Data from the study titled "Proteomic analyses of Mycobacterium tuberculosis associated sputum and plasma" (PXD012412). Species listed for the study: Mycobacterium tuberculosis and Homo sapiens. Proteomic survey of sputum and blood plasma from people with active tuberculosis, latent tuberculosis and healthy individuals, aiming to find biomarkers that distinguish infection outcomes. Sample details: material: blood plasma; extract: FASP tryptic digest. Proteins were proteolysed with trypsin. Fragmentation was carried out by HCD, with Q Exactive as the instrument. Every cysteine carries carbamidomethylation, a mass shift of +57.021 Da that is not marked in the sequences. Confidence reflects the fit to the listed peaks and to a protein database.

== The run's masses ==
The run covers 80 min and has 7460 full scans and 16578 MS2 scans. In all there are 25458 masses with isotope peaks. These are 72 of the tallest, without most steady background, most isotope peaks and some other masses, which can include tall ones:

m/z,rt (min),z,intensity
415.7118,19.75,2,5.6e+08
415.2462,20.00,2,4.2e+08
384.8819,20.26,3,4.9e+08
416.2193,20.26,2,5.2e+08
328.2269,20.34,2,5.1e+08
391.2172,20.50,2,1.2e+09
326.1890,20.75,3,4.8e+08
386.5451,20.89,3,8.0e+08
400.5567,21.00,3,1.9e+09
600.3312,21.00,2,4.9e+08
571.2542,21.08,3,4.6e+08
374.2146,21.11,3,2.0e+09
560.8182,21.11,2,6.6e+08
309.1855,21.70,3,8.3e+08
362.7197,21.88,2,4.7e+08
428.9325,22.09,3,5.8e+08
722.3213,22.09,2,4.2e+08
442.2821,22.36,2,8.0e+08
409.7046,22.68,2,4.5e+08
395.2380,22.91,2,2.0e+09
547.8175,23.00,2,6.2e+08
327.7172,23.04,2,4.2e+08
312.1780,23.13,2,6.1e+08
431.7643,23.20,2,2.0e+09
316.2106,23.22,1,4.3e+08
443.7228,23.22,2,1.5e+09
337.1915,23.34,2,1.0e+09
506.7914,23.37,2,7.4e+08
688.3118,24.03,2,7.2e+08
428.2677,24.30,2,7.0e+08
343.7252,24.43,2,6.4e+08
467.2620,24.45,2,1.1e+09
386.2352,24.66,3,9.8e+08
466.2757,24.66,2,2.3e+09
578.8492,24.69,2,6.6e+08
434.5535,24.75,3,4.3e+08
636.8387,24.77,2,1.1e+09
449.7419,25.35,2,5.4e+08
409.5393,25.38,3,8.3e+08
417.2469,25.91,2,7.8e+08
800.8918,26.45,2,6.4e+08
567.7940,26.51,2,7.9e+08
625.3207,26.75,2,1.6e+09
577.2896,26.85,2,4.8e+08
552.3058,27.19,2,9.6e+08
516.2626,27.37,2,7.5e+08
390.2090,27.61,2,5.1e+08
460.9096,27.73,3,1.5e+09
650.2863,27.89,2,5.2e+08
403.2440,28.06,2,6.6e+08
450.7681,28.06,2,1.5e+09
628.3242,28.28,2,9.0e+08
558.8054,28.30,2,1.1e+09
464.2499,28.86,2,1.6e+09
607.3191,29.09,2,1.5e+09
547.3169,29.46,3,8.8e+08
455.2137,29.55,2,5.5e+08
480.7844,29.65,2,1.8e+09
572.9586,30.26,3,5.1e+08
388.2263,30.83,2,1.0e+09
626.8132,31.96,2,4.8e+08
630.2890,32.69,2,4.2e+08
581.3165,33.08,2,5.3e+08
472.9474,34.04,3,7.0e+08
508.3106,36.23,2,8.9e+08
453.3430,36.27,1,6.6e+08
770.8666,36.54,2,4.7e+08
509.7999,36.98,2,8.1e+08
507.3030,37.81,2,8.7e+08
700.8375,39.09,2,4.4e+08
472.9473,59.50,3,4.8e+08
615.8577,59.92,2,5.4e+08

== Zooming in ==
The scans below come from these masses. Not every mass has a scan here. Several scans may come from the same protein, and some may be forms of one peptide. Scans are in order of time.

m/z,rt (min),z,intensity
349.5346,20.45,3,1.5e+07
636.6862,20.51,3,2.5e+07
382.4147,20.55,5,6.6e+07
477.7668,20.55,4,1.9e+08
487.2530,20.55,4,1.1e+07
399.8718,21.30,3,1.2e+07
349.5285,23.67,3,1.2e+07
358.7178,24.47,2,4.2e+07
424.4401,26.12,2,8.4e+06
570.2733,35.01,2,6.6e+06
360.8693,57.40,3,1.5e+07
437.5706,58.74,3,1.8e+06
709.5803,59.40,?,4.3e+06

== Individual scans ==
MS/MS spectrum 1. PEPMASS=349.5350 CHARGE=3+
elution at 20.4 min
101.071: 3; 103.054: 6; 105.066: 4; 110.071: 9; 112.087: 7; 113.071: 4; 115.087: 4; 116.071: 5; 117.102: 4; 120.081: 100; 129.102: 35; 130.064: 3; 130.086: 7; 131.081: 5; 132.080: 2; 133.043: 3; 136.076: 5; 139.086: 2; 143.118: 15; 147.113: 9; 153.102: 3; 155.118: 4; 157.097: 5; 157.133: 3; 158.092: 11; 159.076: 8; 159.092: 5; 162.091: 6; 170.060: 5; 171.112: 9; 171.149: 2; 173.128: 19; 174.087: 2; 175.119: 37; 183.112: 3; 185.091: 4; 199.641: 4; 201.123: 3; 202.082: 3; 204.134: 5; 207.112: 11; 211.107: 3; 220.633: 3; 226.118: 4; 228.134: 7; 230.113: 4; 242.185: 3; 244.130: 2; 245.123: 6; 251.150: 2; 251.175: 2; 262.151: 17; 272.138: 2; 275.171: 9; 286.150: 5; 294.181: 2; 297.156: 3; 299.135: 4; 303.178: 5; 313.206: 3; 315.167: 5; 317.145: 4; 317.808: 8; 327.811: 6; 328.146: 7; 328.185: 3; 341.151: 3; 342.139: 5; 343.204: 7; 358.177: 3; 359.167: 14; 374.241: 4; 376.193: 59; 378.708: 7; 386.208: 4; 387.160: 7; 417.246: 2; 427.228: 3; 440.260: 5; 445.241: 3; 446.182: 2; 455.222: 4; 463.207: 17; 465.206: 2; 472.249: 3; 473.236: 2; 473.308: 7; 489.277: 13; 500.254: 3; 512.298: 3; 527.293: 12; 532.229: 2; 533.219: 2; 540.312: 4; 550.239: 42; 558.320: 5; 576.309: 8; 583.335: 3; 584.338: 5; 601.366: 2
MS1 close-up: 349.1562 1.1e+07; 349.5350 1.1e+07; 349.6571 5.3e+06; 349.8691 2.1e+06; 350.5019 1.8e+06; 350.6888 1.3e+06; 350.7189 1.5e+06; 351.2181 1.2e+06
Fragment annotation:
m/z 112.087: imm(R-NH3)
m/z 158.092: y1-NH3
m/z 175.119: y1
m/z 230.113: int SAA
m/z 242.185: b2
m/z 245.123: y2-NH3
m/z 262.151: y2
m/z 297.156: int SLN-H2O
m/z 315.167: int SLN
m/z 317.145: int SAAS
m/z 359.167: y3-NH3
m/z 376.193: y3
m/z 472.249: y4-NH3
m/z 489.277: y4
m/z 540.312: b6-H2O
m/z 558.320: b6
m/z 576.309: y5
Ranked matches: {"LKSAASLNSR": "98%"}
Protein: Serine protease 1 (PRSS1, P00760, Bos taurus), a common contaminant

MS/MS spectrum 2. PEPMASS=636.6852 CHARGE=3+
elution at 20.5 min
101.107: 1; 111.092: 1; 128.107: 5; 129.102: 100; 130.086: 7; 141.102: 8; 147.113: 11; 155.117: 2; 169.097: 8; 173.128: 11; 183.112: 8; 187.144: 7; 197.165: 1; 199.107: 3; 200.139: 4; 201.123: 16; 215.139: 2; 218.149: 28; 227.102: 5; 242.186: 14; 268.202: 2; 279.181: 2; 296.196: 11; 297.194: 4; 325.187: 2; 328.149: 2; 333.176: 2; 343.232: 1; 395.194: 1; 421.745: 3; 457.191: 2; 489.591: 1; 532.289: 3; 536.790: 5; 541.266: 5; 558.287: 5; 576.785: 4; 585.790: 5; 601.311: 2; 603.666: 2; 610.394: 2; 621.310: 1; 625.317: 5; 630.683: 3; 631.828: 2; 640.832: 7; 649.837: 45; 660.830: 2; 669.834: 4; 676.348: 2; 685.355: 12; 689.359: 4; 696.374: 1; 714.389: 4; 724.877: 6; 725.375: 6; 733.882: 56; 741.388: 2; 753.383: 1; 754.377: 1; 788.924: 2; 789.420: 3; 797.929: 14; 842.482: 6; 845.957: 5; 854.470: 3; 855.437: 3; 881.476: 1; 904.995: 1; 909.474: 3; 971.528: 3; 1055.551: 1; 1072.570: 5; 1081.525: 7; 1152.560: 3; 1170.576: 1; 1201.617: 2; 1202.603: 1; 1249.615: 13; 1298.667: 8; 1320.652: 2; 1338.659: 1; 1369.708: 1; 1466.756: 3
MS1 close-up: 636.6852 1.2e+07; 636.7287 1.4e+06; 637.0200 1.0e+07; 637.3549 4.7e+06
Fragment annotation:
m/z 101.107: imm(K)
m/z 129.102: y1-H2O
m/z 130.086: y1-NH3
m/z 141.102: int PA-CO
m/z 147.113: y1
m/z 169.097: int PA
m/z 173.128: a2
m/z 183.112: b2-H2O
m/z 187.144: int TI-CO
m/z 199.107: int PE-CO
m/z 200.139: y2-H2O
m/z 201.123: b2
m/z 215.139: int TI
m/z 218.149: y2
m/z 227.102: int PE
m/z 242.186: int IK
m/z 296.196: b3-H2O
m/z 297.194: int KPA
m/z 328.149: int PET
m/z 333.176: y3
m/z 343.232: int TIK
m/z 395.194: int PAPE
m/z 421.745: y7²⁺
m/z 457.191: int PETE
m/z 532.289: y14³⁺
m/z 536.790: y9²⁺
m/z 558.287: y5
m/z 601.311: y10²⁺
m/z 603.666: y16³⁺
m/z 610.394: b6
m/z 630.683: prec-H2O³⁺
m/z 640.832: y11-H2O²⁺
m/z 649.837: y11²⁺
m/z 676.348: y12-H2O²⁺
m/z 685.355: y12²⁺
m/z 696.374: y6-H2O
m/z 714.389: y6
m/z 724.877: y13-H2O²⁺
m/z 725.375: y13-NH3²⁺
m/z 733.882: y13²⁺
m/z 741.388: int PETEKR
m/z 788.924: y14-H2O²⁺
m/z 789.420: y14-NH3²⁺
m/z 797.929: y14²⁺
m/z 842.482: y7
m/z 845.957: b15²⁺
m/z 854.470: y15²⁺
m/z 881.476: b16²⁺
m/z 904.995: y16²⁺
m/z 971.528: y8
m/z 1055.551: y9-NH3
m/z 1072.570: y9
m/z 1201.617: y10
m/z 1298.667: y11
m/z 1369.708: y12
m/z 1466.756: y13
Ranked matches: {"VTIKPAPETEKRPQDAK": "90%"}
Protein: Complement C3 (C3, P01024)

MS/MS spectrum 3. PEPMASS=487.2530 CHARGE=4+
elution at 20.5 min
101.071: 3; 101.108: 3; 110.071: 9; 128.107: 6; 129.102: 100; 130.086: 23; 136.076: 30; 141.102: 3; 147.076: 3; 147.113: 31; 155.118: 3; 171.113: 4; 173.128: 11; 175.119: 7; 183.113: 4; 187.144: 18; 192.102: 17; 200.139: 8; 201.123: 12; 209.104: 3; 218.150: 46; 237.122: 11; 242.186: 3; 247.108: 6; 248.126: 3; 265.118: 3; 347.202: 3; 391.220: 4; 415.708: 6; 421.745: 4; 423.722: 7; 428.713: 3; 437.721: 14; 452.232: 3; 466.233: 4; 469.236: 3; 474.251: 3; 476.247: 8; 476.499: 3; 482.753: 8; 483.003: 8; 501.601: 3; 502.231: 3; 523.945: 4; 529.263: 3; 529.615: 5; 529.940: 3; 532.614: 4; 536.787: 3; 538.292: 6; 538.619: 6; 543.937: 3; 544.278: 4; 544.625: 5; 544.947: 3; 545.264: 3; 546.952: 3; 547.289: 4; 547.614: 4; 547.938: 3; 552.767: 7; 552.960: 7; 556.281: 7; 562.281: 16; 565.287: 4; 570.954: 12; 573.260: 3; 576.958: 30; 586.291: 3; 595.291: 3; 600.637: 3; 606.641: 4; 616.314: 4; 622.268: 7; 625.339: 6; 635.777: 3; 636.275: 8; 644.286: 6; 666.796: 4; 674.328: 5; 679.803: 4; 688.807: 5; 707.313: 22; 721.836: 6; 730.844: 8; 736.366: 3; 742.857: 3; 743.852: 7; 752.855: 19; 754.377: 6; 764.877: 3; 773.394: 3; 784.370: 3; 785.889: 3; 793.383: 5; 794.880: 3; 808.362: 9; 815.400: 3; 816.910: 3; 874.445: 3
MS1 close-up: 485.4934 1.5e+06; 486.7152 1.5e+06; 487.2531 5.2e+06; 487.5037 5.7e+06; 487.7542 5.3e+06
Against scan 2, the neutral mass is about 37.95 Da heavier. Recurring here: that scan's b2, y1, y2, y7²⁺ and y9²⁺. Shifted by that mass, divided by the ion's charge: scan 2's y13²⁺ to 752.855, y14²⁺ to 816.910, y16³⁺ to 616.314.
Fragment annotation:
m/z 101.071: imm(Q)
m/z 101.108: imm(K)
m/z 129.102: y1-H2O
m/z 130.086: y1-NH3
m/z 147.113: y1
m/z 173.128: a2
m/z 183.113: b2-H2O
m/z 200.139: y2-H2O
m/z 201.123: b2
m/z 218.150: y2
m/z 421.745: y7²⁺
m/z 428.713: b8-H2O²⁺
m/z 437.721: b8²⁺
m/z 482.753: prec-H2O⁴⁺
m/z 483.003: prec-NH3⁴⁺
m/z 536.787: y9²⁺
m/z 538.619: b14³⁺
m/z 552.767: b10²⁺
m/z 576.958: b15³⁺
m/z 600.637: b16³⁺
m/z 616.314: y16³⁺
m/z 743.852: y13-H2O²⁺
m/z 752.855: y13²⁺
m/z 816.910: y14²⁺
m/z 874.445: b8
Ranked matches: {"VTIKPAPETEKRPQDAK plus a calcium ion in place of two protons (+37.947 Da), site not determined": "90%"}
Protein: Complement C3 (C3, P01024)

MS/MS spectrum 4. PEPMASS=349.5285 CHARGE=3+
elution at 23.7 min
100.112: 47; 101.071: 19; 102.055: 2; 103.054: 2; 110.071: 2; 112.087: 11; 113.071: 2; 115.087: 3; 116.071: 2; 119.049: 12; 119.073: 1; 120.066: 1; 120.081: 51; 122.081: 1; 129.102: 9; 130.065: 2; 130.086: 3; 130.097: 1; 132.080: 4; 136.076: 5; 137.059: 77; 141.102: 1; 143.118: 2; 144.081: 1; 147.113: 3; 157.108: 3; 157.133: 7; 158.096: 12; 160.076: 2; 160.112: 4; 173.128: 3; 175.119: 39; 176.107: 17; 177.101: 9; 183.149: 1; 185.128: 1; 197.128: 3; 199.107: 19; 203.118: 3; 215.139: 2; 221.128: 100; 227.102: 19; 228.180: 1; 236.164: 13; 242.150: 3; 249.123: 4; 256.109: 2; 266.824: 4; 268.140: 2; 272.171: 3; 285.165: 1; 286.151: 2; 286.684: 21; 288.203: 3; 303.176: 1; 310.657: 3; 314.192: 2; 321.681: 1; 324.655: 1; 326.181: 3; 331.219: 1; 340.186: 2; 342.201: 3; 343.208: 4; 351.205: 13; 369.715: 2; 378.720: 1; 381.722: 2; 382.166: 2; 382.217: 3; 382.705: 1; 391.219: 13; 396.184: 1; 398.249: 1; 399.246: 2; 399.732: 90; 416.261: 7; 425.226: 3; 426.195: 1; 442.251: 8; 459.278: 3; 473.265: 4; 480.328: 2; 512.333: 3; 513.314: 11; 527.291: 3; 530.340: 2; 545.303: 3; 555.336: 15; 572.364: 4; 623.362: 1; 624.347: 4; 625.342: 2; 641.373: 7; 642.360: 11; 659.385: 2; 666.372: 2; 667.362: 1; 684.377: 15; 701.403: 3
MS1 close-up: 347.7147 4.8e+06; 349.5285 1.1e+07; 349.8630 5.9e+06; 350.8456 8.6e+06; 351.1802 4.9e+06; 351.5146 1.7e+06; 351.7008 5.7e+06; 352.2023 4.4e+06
Fragment annotation:
m/z 101.071: imm(Q)
m/z 102.055: imm(E)
m/z 112.087: imm(R-NH3)
m/z 120.081: imm(F)
m/z 157.108: y1-H2O
m/z 175.119: y1
m/z 199.107: int PE-CO
m/z 221.128: a2
m/z 227.102: int PE
m/z 242.150: int IQ
m/z 249.123: b2
m/z 266.824: y6³⁺
m/z 285.165: int QR
m/z 286.684: y4²⁺
m/z 314.192: y2-NH3
m/z 331.219: y2
m/z 340.186: int PEI
m/z 342.201: y5-H2O²⁺
m/z 351.205: y5²⁺
m/z 391.219: y6-NH3²⁺
m/z 398.249: int IQR
m/z 399.732: y6²⁺
m/z 442.251: y3-NH3
m/z 459.278: y3
m/z 473.265: y7²⁺
m/z 527.291: int EIQR
m/z 555.336: y4-NH3
m/z 572.364: y4
m/z 624.347: int PEIQR
m/z 684.377: y5-NH3
m/z 701.403: y5
Ranked matches: {"TFPEIQRR": "99%"}
Protein: Immunoglobulin delta heavy chain (P0DOX3) (or a close relative)

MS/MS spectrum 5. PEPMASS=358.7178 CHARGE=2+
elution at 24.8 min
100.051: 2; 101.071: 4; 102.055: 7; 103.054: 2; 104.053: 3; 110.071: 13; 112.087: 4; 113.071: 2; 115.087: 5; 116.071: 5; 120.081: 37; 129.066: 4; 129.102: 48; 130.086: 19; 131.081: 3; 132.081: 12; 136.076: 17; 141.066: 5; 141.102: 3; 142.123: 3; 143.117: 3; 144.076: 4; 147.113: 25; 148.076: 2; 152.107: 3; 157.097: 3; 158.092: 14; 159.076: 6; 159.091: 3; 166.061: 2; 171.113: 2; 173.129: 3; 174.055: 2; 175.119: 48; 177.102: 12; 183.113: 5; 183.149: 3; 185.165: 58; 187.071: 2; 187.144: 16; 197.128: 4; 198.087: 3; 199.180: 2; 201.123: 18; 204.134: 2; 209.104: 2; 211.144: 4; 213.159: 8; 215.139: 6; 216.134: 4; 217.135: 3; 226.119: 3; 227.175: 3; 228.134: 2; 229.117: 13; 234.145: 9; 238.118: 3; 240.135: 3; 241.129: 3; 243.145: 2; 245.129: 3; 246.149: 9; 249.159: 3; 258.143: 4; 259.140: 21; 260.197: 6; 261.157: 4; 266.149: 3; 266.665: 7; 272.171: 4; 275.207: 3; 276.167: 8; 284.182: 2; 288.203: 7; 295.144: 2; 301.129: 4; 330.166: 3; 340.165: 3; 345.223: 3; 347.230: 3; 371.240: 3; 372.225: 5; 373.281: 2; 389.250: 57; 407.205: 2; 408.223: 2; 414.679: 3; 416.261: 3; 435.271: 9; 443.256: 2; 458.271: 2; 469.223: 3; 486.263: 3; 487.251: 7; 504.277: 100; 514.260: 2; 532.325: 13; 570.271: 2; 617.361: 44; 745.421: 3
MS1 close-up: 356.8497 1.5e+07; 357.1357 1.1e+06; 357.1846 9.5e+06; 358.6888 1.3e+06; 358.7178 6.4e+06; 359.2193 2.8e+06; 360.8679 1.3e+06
Fragment annotation:
m/z 129.102: y1-H2O
m/z 130.086: y1-NH3
m/z 147.113: y1
m/z 185.165: a2
m/z 204.134: y2
m/z 213.159: b2
m/z 243.145: y3-H2O
m/z 261.157: y3
m/z 371.240: y4-H2O
m/z 372.225: y4-NH3
m/z 389.250: y4
m/z 486.263: y5-H2O
m/z 487.251: y5-NH3
m/z 504.277: y5
m/z 617.361: y6
Ranked matches: {"VLDKGGK": "98%"}
Protein: UPF0235 protein C15orf40 (C15orf40, Q8WUR7)

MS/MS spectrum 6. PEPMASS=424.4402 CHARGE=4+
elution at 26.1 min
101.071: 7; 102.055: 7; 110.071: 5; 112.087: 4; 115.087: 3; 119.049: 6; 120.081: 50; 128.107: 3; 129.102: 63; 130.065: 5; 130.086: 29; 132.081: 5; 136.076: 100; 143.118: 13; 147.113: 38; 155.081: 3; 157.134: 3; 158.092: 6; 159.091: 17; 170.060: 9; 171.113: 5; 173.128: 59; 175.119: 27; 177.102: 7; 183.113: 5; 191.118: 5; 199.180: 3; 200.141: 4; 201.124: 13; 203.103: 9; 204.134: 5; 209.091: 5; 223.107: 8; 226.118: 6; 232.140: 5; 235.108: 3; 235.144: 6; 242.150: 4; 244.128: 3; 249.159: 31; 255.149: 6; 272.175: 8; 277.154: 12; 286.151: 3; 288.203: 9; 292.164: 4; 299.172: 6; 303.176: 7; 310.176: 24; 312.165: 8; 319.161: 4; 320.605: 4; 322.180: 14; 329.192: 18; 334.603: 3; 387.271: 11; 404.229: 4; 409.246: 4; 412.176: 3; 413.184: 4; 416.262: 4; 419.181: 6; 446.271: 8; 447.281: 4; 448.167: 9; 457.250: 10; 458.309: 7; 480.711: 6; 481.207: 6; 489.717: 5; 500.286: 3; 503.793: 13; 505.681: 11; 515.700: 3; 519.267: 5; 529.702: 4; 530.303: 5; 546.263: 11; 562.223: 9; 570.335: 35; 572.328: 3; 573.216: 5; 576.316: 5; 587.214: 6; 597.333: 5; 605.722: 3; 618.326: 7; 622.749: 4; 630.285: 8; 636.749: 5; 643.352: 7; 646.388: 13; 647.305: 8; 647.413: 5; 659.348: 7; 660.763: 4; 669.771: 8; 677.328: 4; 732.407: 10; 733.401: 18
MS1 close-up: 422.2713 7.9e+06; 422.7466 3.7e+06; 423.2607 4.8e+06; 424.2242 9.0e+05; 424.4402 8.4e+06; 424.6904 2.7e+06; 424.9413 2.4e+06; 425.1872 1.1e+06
Fragment annotation:
m/z 102.055: imm(E)
m/z 129.102: y1-H2O
m/z 130.086: y1-NH3
m/z 136.076: imm(Y)
m/z 147.113: y1
m/z 201.124: a2
m/z 292.164: y2-H2O
m/z 310.176: y2
m/z 409.246: y3
m/z 480.711: y8-H2O²⁺
m/z 481.207: y8-NH3²⁺
m/z 489.717: y8²⁺
m/z 562.223: b10²⁺
m/z 660.763: y11-H2O²⁺
m/z 669.771: y11²⁺
Ranked matches: {"LDKACEPGVDYVYK plus a calcium ion in place of two protons (+37.947 Da), site not determined": "40%", "none of these": "60%"}
Protein: Complement C3 (C3, P01024), if the peptide is right

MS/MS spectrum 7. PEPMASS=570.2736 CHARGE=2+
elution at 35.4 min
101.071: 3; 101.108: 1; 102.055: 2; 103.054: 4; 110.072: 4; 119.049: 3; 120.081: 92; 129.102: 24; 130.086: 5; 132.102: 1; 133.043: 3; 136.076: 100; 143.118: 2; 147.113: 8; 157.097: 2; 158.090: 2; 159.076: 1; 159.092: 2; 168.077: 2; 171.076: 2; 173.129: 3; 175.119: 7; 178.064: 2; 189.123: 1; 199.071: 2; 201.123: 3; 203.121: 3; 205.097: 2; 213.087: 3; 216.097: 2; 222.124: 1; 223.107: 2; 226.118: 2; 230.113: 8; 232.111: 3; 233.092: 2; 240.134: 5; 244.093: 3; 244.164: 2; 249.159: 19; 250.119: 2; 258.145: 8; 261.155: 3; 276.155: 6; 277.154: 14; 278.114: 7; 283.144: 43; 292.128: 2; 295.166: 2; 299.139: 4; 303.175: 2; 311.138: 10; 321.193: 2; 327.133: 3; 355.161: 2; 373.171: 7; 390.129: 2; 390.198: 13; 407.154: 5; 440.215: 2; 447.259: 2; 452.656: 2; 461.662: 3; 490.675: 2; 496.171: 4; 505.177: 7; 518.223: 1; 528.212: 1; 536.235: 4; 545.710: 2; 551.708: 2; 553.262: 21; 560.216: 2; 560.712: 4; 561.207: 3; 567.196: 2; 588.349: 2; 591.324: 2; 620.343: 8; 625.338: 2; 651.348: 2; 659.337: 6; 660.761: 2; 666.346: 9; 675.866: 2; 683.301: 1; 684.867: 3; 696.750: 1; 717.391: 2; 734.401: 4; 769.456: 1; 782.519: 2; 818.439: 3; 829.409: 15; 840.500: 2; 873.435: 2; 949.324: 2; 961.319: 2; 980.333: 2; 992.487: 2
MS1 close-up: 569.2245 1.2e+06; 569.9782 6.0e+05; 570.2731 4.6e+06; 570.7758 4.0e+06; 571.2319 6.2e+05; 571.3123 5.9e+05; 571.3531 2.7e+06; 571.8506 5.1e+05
Fragment annotation:
m/z 101.108: imm(K)
m/z 102.055: imm(E)
m/z 120.081: imm(F)
m/z 129.102: y1-H2O
m/z 130.086: y1-NH3
m/z 136.076: imm(Y)
m/z 147.113: y1
m/z 216.097: int NE-CO
m/z 244.093: int NE
m/z 249.159: int YI-CO
m/z 250.119: int YN-CO
m/z 258.145: y2-H2O
m/z 276.155: y2
m/z 277.154: int YI
m/z 278.114: int YN
m/z 283.144: a2
m/z 299.139: int YY-CO
m/z 311.138: b2
m/z 327.133: int YY
m/z 373.171: y3-NH3
m/z 390.198: y3
m/z 407.154: int YNE
m/z 440.215: int YYI
m/z 536.235: y4-NH3
m/z 553.262: y4
m/z 666.346: y5
m/z 829.409: y6
Ranked matches: {"FYYIYNEK": "99%"}
Protein: Complement C3 (C3, P01024)

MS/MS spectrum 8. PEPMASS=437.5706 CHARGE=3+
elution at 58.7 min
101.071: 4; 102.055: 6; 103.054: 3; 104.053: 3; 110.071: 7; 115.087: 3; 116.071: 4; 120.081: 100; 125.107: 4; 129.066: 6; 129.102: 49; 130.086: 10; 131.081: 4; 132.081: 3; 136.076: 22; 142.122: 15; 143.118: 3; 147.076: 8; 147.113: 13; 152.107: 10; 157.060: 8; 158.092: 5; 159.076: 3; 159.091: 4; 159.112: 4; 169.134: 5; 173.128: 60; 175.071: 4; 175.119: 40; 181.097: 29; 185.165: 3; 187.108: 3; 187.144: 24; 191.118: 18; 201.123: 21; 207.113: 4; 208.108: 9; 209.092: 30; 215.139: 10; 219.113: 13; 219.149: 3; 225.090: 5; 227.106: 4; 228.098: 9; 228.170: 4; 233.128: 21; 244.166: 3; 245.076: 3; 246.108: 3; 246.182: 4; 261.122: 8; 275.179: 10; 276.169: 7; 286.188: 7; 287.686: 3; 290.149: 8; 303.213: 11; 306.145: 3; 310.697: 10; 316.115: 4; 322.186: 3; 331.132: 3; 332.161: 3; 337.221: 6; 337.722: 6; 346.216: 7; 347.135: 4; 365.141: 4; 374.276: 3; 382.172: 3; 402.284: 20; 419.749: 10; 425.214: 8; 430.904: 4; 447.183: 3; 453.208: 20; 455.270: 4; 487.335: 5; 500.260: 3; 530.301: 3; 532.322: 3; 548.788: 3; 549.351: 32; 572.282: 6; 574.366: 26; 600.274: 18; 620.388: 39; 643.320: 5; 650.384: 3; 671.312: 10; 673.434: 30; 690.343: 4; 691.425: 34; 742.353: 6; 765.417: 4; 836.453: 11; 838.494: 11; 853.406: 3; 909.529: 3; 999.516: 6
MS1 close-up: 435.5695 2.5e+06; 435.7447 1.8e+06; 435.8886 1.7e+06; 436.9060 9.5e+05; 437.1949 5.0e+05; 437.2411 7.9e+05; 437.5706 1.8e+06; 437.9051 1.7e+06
Fragment annotation:
m/z 102.055: imm(E)
m/z 120.081: imm(F)
m/z 129.102: y1-H2O
m/z 130.086: y1-NH3
m/z 136.076: imm(Y)
m/z 147.113: y1
m/z 187.144: a2
m/z 215.139: b2
m/z 228.170: y2-H2O
m/z 246.182: y2
m/z 316.115: int ADE
m/z 332.161: int PYA
m/z 374.276: y3
m/z 500.260: y8²⁺
m/z 548.788: y9²⁺
m/z 650.384: y5
m/z 765.417: y6
m/z 836.453: y7
m/z 999.516: y8
Ranked matches: {"LTPYADEFKVK": "99%"}
Protein: Apolipoprotein A-IV (APOA4, P06727)
Probable co-eluting peptide: QPSSAFAAFVKR (3+, m/z 436.91): y1 175.119, y2 303.213, y3 402.284, y4 549.351, y5 620.388, y6 691.425, y7 838.494, y8 909.529

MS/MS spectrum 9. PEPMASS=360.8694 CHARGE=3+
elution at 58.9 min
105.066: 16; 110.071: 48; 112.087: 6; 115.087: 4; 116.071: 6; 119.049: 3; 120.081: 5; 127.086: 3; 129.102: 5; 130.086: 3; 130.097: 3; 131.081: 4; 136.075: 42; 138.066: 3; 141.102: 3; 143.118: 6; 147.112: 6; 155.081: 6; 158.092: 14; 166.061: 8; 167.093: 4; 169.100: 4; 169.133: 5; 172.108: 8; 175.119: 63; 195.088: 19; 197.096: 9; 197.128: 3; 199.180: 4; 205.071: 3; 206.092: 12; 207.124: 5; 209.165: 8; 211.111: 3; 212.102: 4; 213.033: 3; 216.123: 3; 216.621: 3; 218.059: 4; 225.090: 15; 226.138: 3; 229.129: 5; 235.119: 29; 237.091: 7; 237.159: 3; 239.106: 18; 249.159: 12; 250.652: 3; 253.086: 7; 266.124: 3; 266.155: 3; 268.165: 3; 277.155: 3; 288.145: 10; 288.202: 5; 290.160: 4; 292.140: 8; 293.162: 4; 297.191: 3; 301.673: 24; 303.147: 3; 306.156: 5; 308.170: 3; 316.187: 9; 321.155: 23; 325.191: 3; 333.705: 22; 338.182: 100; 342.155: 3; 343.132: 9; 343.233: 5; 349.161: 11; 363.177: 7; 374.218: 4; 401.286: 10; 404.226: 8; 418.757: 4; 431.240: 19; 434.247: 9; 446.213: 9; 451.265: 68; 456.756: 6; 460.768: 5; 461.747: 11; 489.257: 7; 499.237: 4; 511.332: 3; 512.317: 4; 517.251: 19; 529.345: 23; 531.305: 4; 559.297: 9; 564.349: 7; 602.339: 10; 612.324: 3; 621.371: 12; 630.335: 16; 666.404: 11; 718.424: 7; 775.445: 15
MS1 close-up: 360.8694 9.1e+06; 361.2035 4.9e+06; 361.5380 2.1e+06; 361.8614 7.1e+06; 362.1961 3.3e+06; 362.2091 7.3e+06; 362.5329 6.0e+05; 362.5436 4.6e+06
Fragment annotation:
m/z 110.071: imm(H)
m/z 112.087: imm(R-NH3)
m/z 127.086: int GP-CO
m/z 136.075: imm(Y)
m/z 141.102: a2
m/z 155.081: int GP
m/z 158.092: y1-NH3
m/z 167.093: int HG-CO
m/z 175.119: y1
m/z 195.088: int HG
m/z 207.124: int PH-CO
m/z 212.102: int GPG
m/z 226.138: y3²⁺
m/z 235.119: int PH
m/z 249.159: int IY-CO
m/z 268.165: int PGL
m/z 277.155: int IY
m/z 288.145: b3-H2O
m/z 292.140: int PHG
m/z 306.156: b3
m/z 321.155: y2-NH3
m/z 338.182: y2
m/z 349.161: int HGPG
m/z 363.177: b4
m/z 446.213: int PHGPG
m/z 451.265: y3
m/z 456.756: y8²⁺
m/z 489.257: a6
m/z 499.237: b6-H2O
m/z 517.251: b6
m/z 559.297: int PHGPGL
m/z 564.349: y4
m/z 602.339: a7
m/z 612.324: b7-H2O
m/z 621.371: y5
m/z 630.335: b7
m/z 718.424: y6
m/z 775.445: y7
Ranked matches: {"APHGPGLIYR": "99%"}
Protein: Alpha-2-HS-glycoprotein (AHSG, P02765)

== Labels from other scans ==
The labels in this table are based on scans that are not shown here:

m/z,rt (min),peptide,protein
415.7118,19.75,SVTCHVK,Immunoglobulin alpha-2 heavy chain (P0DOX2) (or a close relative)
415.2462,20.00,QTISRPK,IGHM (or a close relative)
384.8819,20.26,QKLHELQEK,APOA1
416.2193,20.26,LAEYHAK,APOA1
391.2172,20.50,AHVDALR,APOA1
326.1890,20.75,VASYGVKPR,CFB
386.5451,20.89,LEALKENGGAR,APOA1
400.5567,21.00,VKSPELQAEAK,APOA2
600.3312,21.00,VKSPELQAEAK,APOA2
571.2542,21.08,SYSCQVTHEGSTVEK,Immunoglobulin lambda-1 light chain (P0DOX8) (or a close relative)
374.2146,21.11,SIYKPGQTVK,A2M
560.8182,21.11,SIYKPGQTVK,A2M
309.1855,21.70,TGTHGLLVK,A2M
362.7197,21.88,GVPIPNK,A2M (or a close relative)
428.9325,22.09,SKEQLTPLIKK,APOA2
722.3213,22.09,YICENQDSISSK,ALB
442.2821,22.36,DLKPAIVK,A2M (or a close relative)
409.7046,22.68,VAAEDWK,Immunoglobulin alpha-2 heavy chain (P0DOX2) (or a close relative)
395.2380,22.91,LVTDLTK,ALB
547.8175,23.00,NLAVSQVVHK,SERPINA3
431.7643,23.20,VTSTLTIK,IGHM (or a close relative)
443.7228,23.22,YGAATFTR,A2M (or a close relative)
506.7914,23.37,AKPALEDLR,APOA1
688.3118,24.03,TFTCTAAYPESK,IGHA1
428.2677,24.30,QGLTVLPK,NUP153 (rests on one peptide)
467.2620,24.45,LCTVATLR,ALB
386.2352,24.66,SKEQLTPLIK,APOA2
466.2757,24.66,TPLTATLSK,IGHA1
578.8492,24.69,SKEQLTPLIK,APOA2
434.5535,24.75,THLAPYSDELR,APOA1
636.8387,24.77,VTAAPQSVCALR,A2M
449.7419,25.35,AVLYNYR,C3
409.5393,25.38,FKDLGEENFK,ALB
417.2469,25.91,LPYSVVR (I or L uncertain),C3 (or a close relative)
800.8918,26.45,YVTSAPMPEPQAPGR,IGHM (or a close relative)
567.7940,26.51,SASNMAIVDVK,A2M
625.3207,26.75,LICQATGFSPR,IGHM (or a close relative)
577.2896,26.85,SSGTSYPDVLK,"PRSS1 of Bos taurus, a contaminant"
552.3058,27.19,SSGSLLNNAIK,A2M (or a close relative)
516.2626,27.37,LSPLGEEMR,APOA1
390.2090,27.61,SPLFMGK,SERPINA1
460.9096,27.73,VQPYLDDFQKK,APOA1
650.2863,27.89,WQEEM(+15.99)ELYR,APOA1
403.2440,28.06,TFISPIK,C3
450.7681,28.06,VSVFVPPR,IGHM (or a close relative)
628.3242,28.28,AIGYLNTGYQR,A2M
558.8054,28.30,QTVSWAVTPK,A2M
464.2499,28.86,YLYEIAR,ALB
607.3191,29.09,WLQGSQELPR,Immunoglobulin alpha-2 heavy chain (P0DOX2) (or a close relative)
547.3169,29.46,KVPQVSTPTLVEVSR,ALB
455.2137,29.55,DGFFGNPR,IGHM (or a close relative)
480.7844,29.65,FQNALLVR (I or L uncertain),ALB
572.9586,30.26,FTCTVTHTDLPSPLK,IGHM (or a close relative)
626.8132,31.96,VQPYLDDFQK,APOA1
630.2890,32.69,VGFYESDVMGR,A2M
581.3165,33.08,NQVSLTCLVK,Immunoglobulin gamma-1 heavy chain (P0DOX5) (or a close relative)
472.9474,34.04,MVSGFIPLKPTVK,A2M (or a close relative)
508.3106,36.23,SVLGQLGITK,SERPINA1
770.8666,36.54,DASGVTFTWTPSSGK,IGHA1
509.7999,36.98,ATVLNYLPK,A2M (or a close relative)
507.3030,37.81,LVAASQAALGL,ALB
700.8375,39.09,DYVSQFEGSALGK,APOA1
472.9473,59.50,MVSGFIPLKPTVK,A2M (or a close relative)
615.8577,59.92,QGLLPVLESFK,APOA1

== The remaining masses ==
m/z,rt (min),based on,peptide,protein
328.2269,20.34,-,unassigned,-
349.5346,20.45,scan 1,LKSAASLNSR,"PRSS1 of Bos taurus, a contaminant"
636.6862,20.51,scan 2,VTIKPAPETEKRPQDAK,C3
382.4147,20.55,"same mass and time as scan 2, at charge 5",VTIKPAPETEKRPQDAK,C3
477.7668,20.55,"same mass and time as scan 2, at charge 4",VTIKPAPETEKRPQDAK,C3
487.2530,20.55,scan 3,VTIKPAPETEKRPQDAK with a calcium ion in place of two protons (+37.947 Da) (unlocalised),C3
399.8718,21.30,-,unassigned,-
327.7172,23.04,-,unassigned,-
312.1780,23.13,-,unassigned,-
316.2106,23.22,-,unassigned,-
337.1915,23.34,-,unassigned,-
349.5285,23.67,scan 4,TFPEIQRR,Immunoglobulin delta heavy chain (P0DOX3) (or a close relative)
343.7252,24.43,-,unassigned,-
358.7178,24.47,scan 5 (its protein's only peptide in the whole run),VLDKGGK,C15orf40 (rests on one peptide)
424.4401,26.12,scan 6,"LDKACEPGVDYVYK, carrying a calcium ion in place of two protons (+37.947 Da) at an undetermined site (only a guess)","C3, if the peptide is right"
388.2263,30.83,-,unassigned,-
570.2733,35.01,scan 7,FYYIYNEK,C3
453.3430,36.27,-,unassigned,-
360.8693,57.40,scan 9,APHGPGLIYR,AHSG
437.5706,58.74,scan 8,LTPYADEFKVK,APOA4
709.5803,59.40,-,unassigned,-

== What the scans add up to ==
- Scans 2, 3 and 7: 2 peptides of Complement C3 (C3, P01024). These scans cover residues 242-249 and 1365-1381 of its 1663 residues. Scan 6 may belong here too.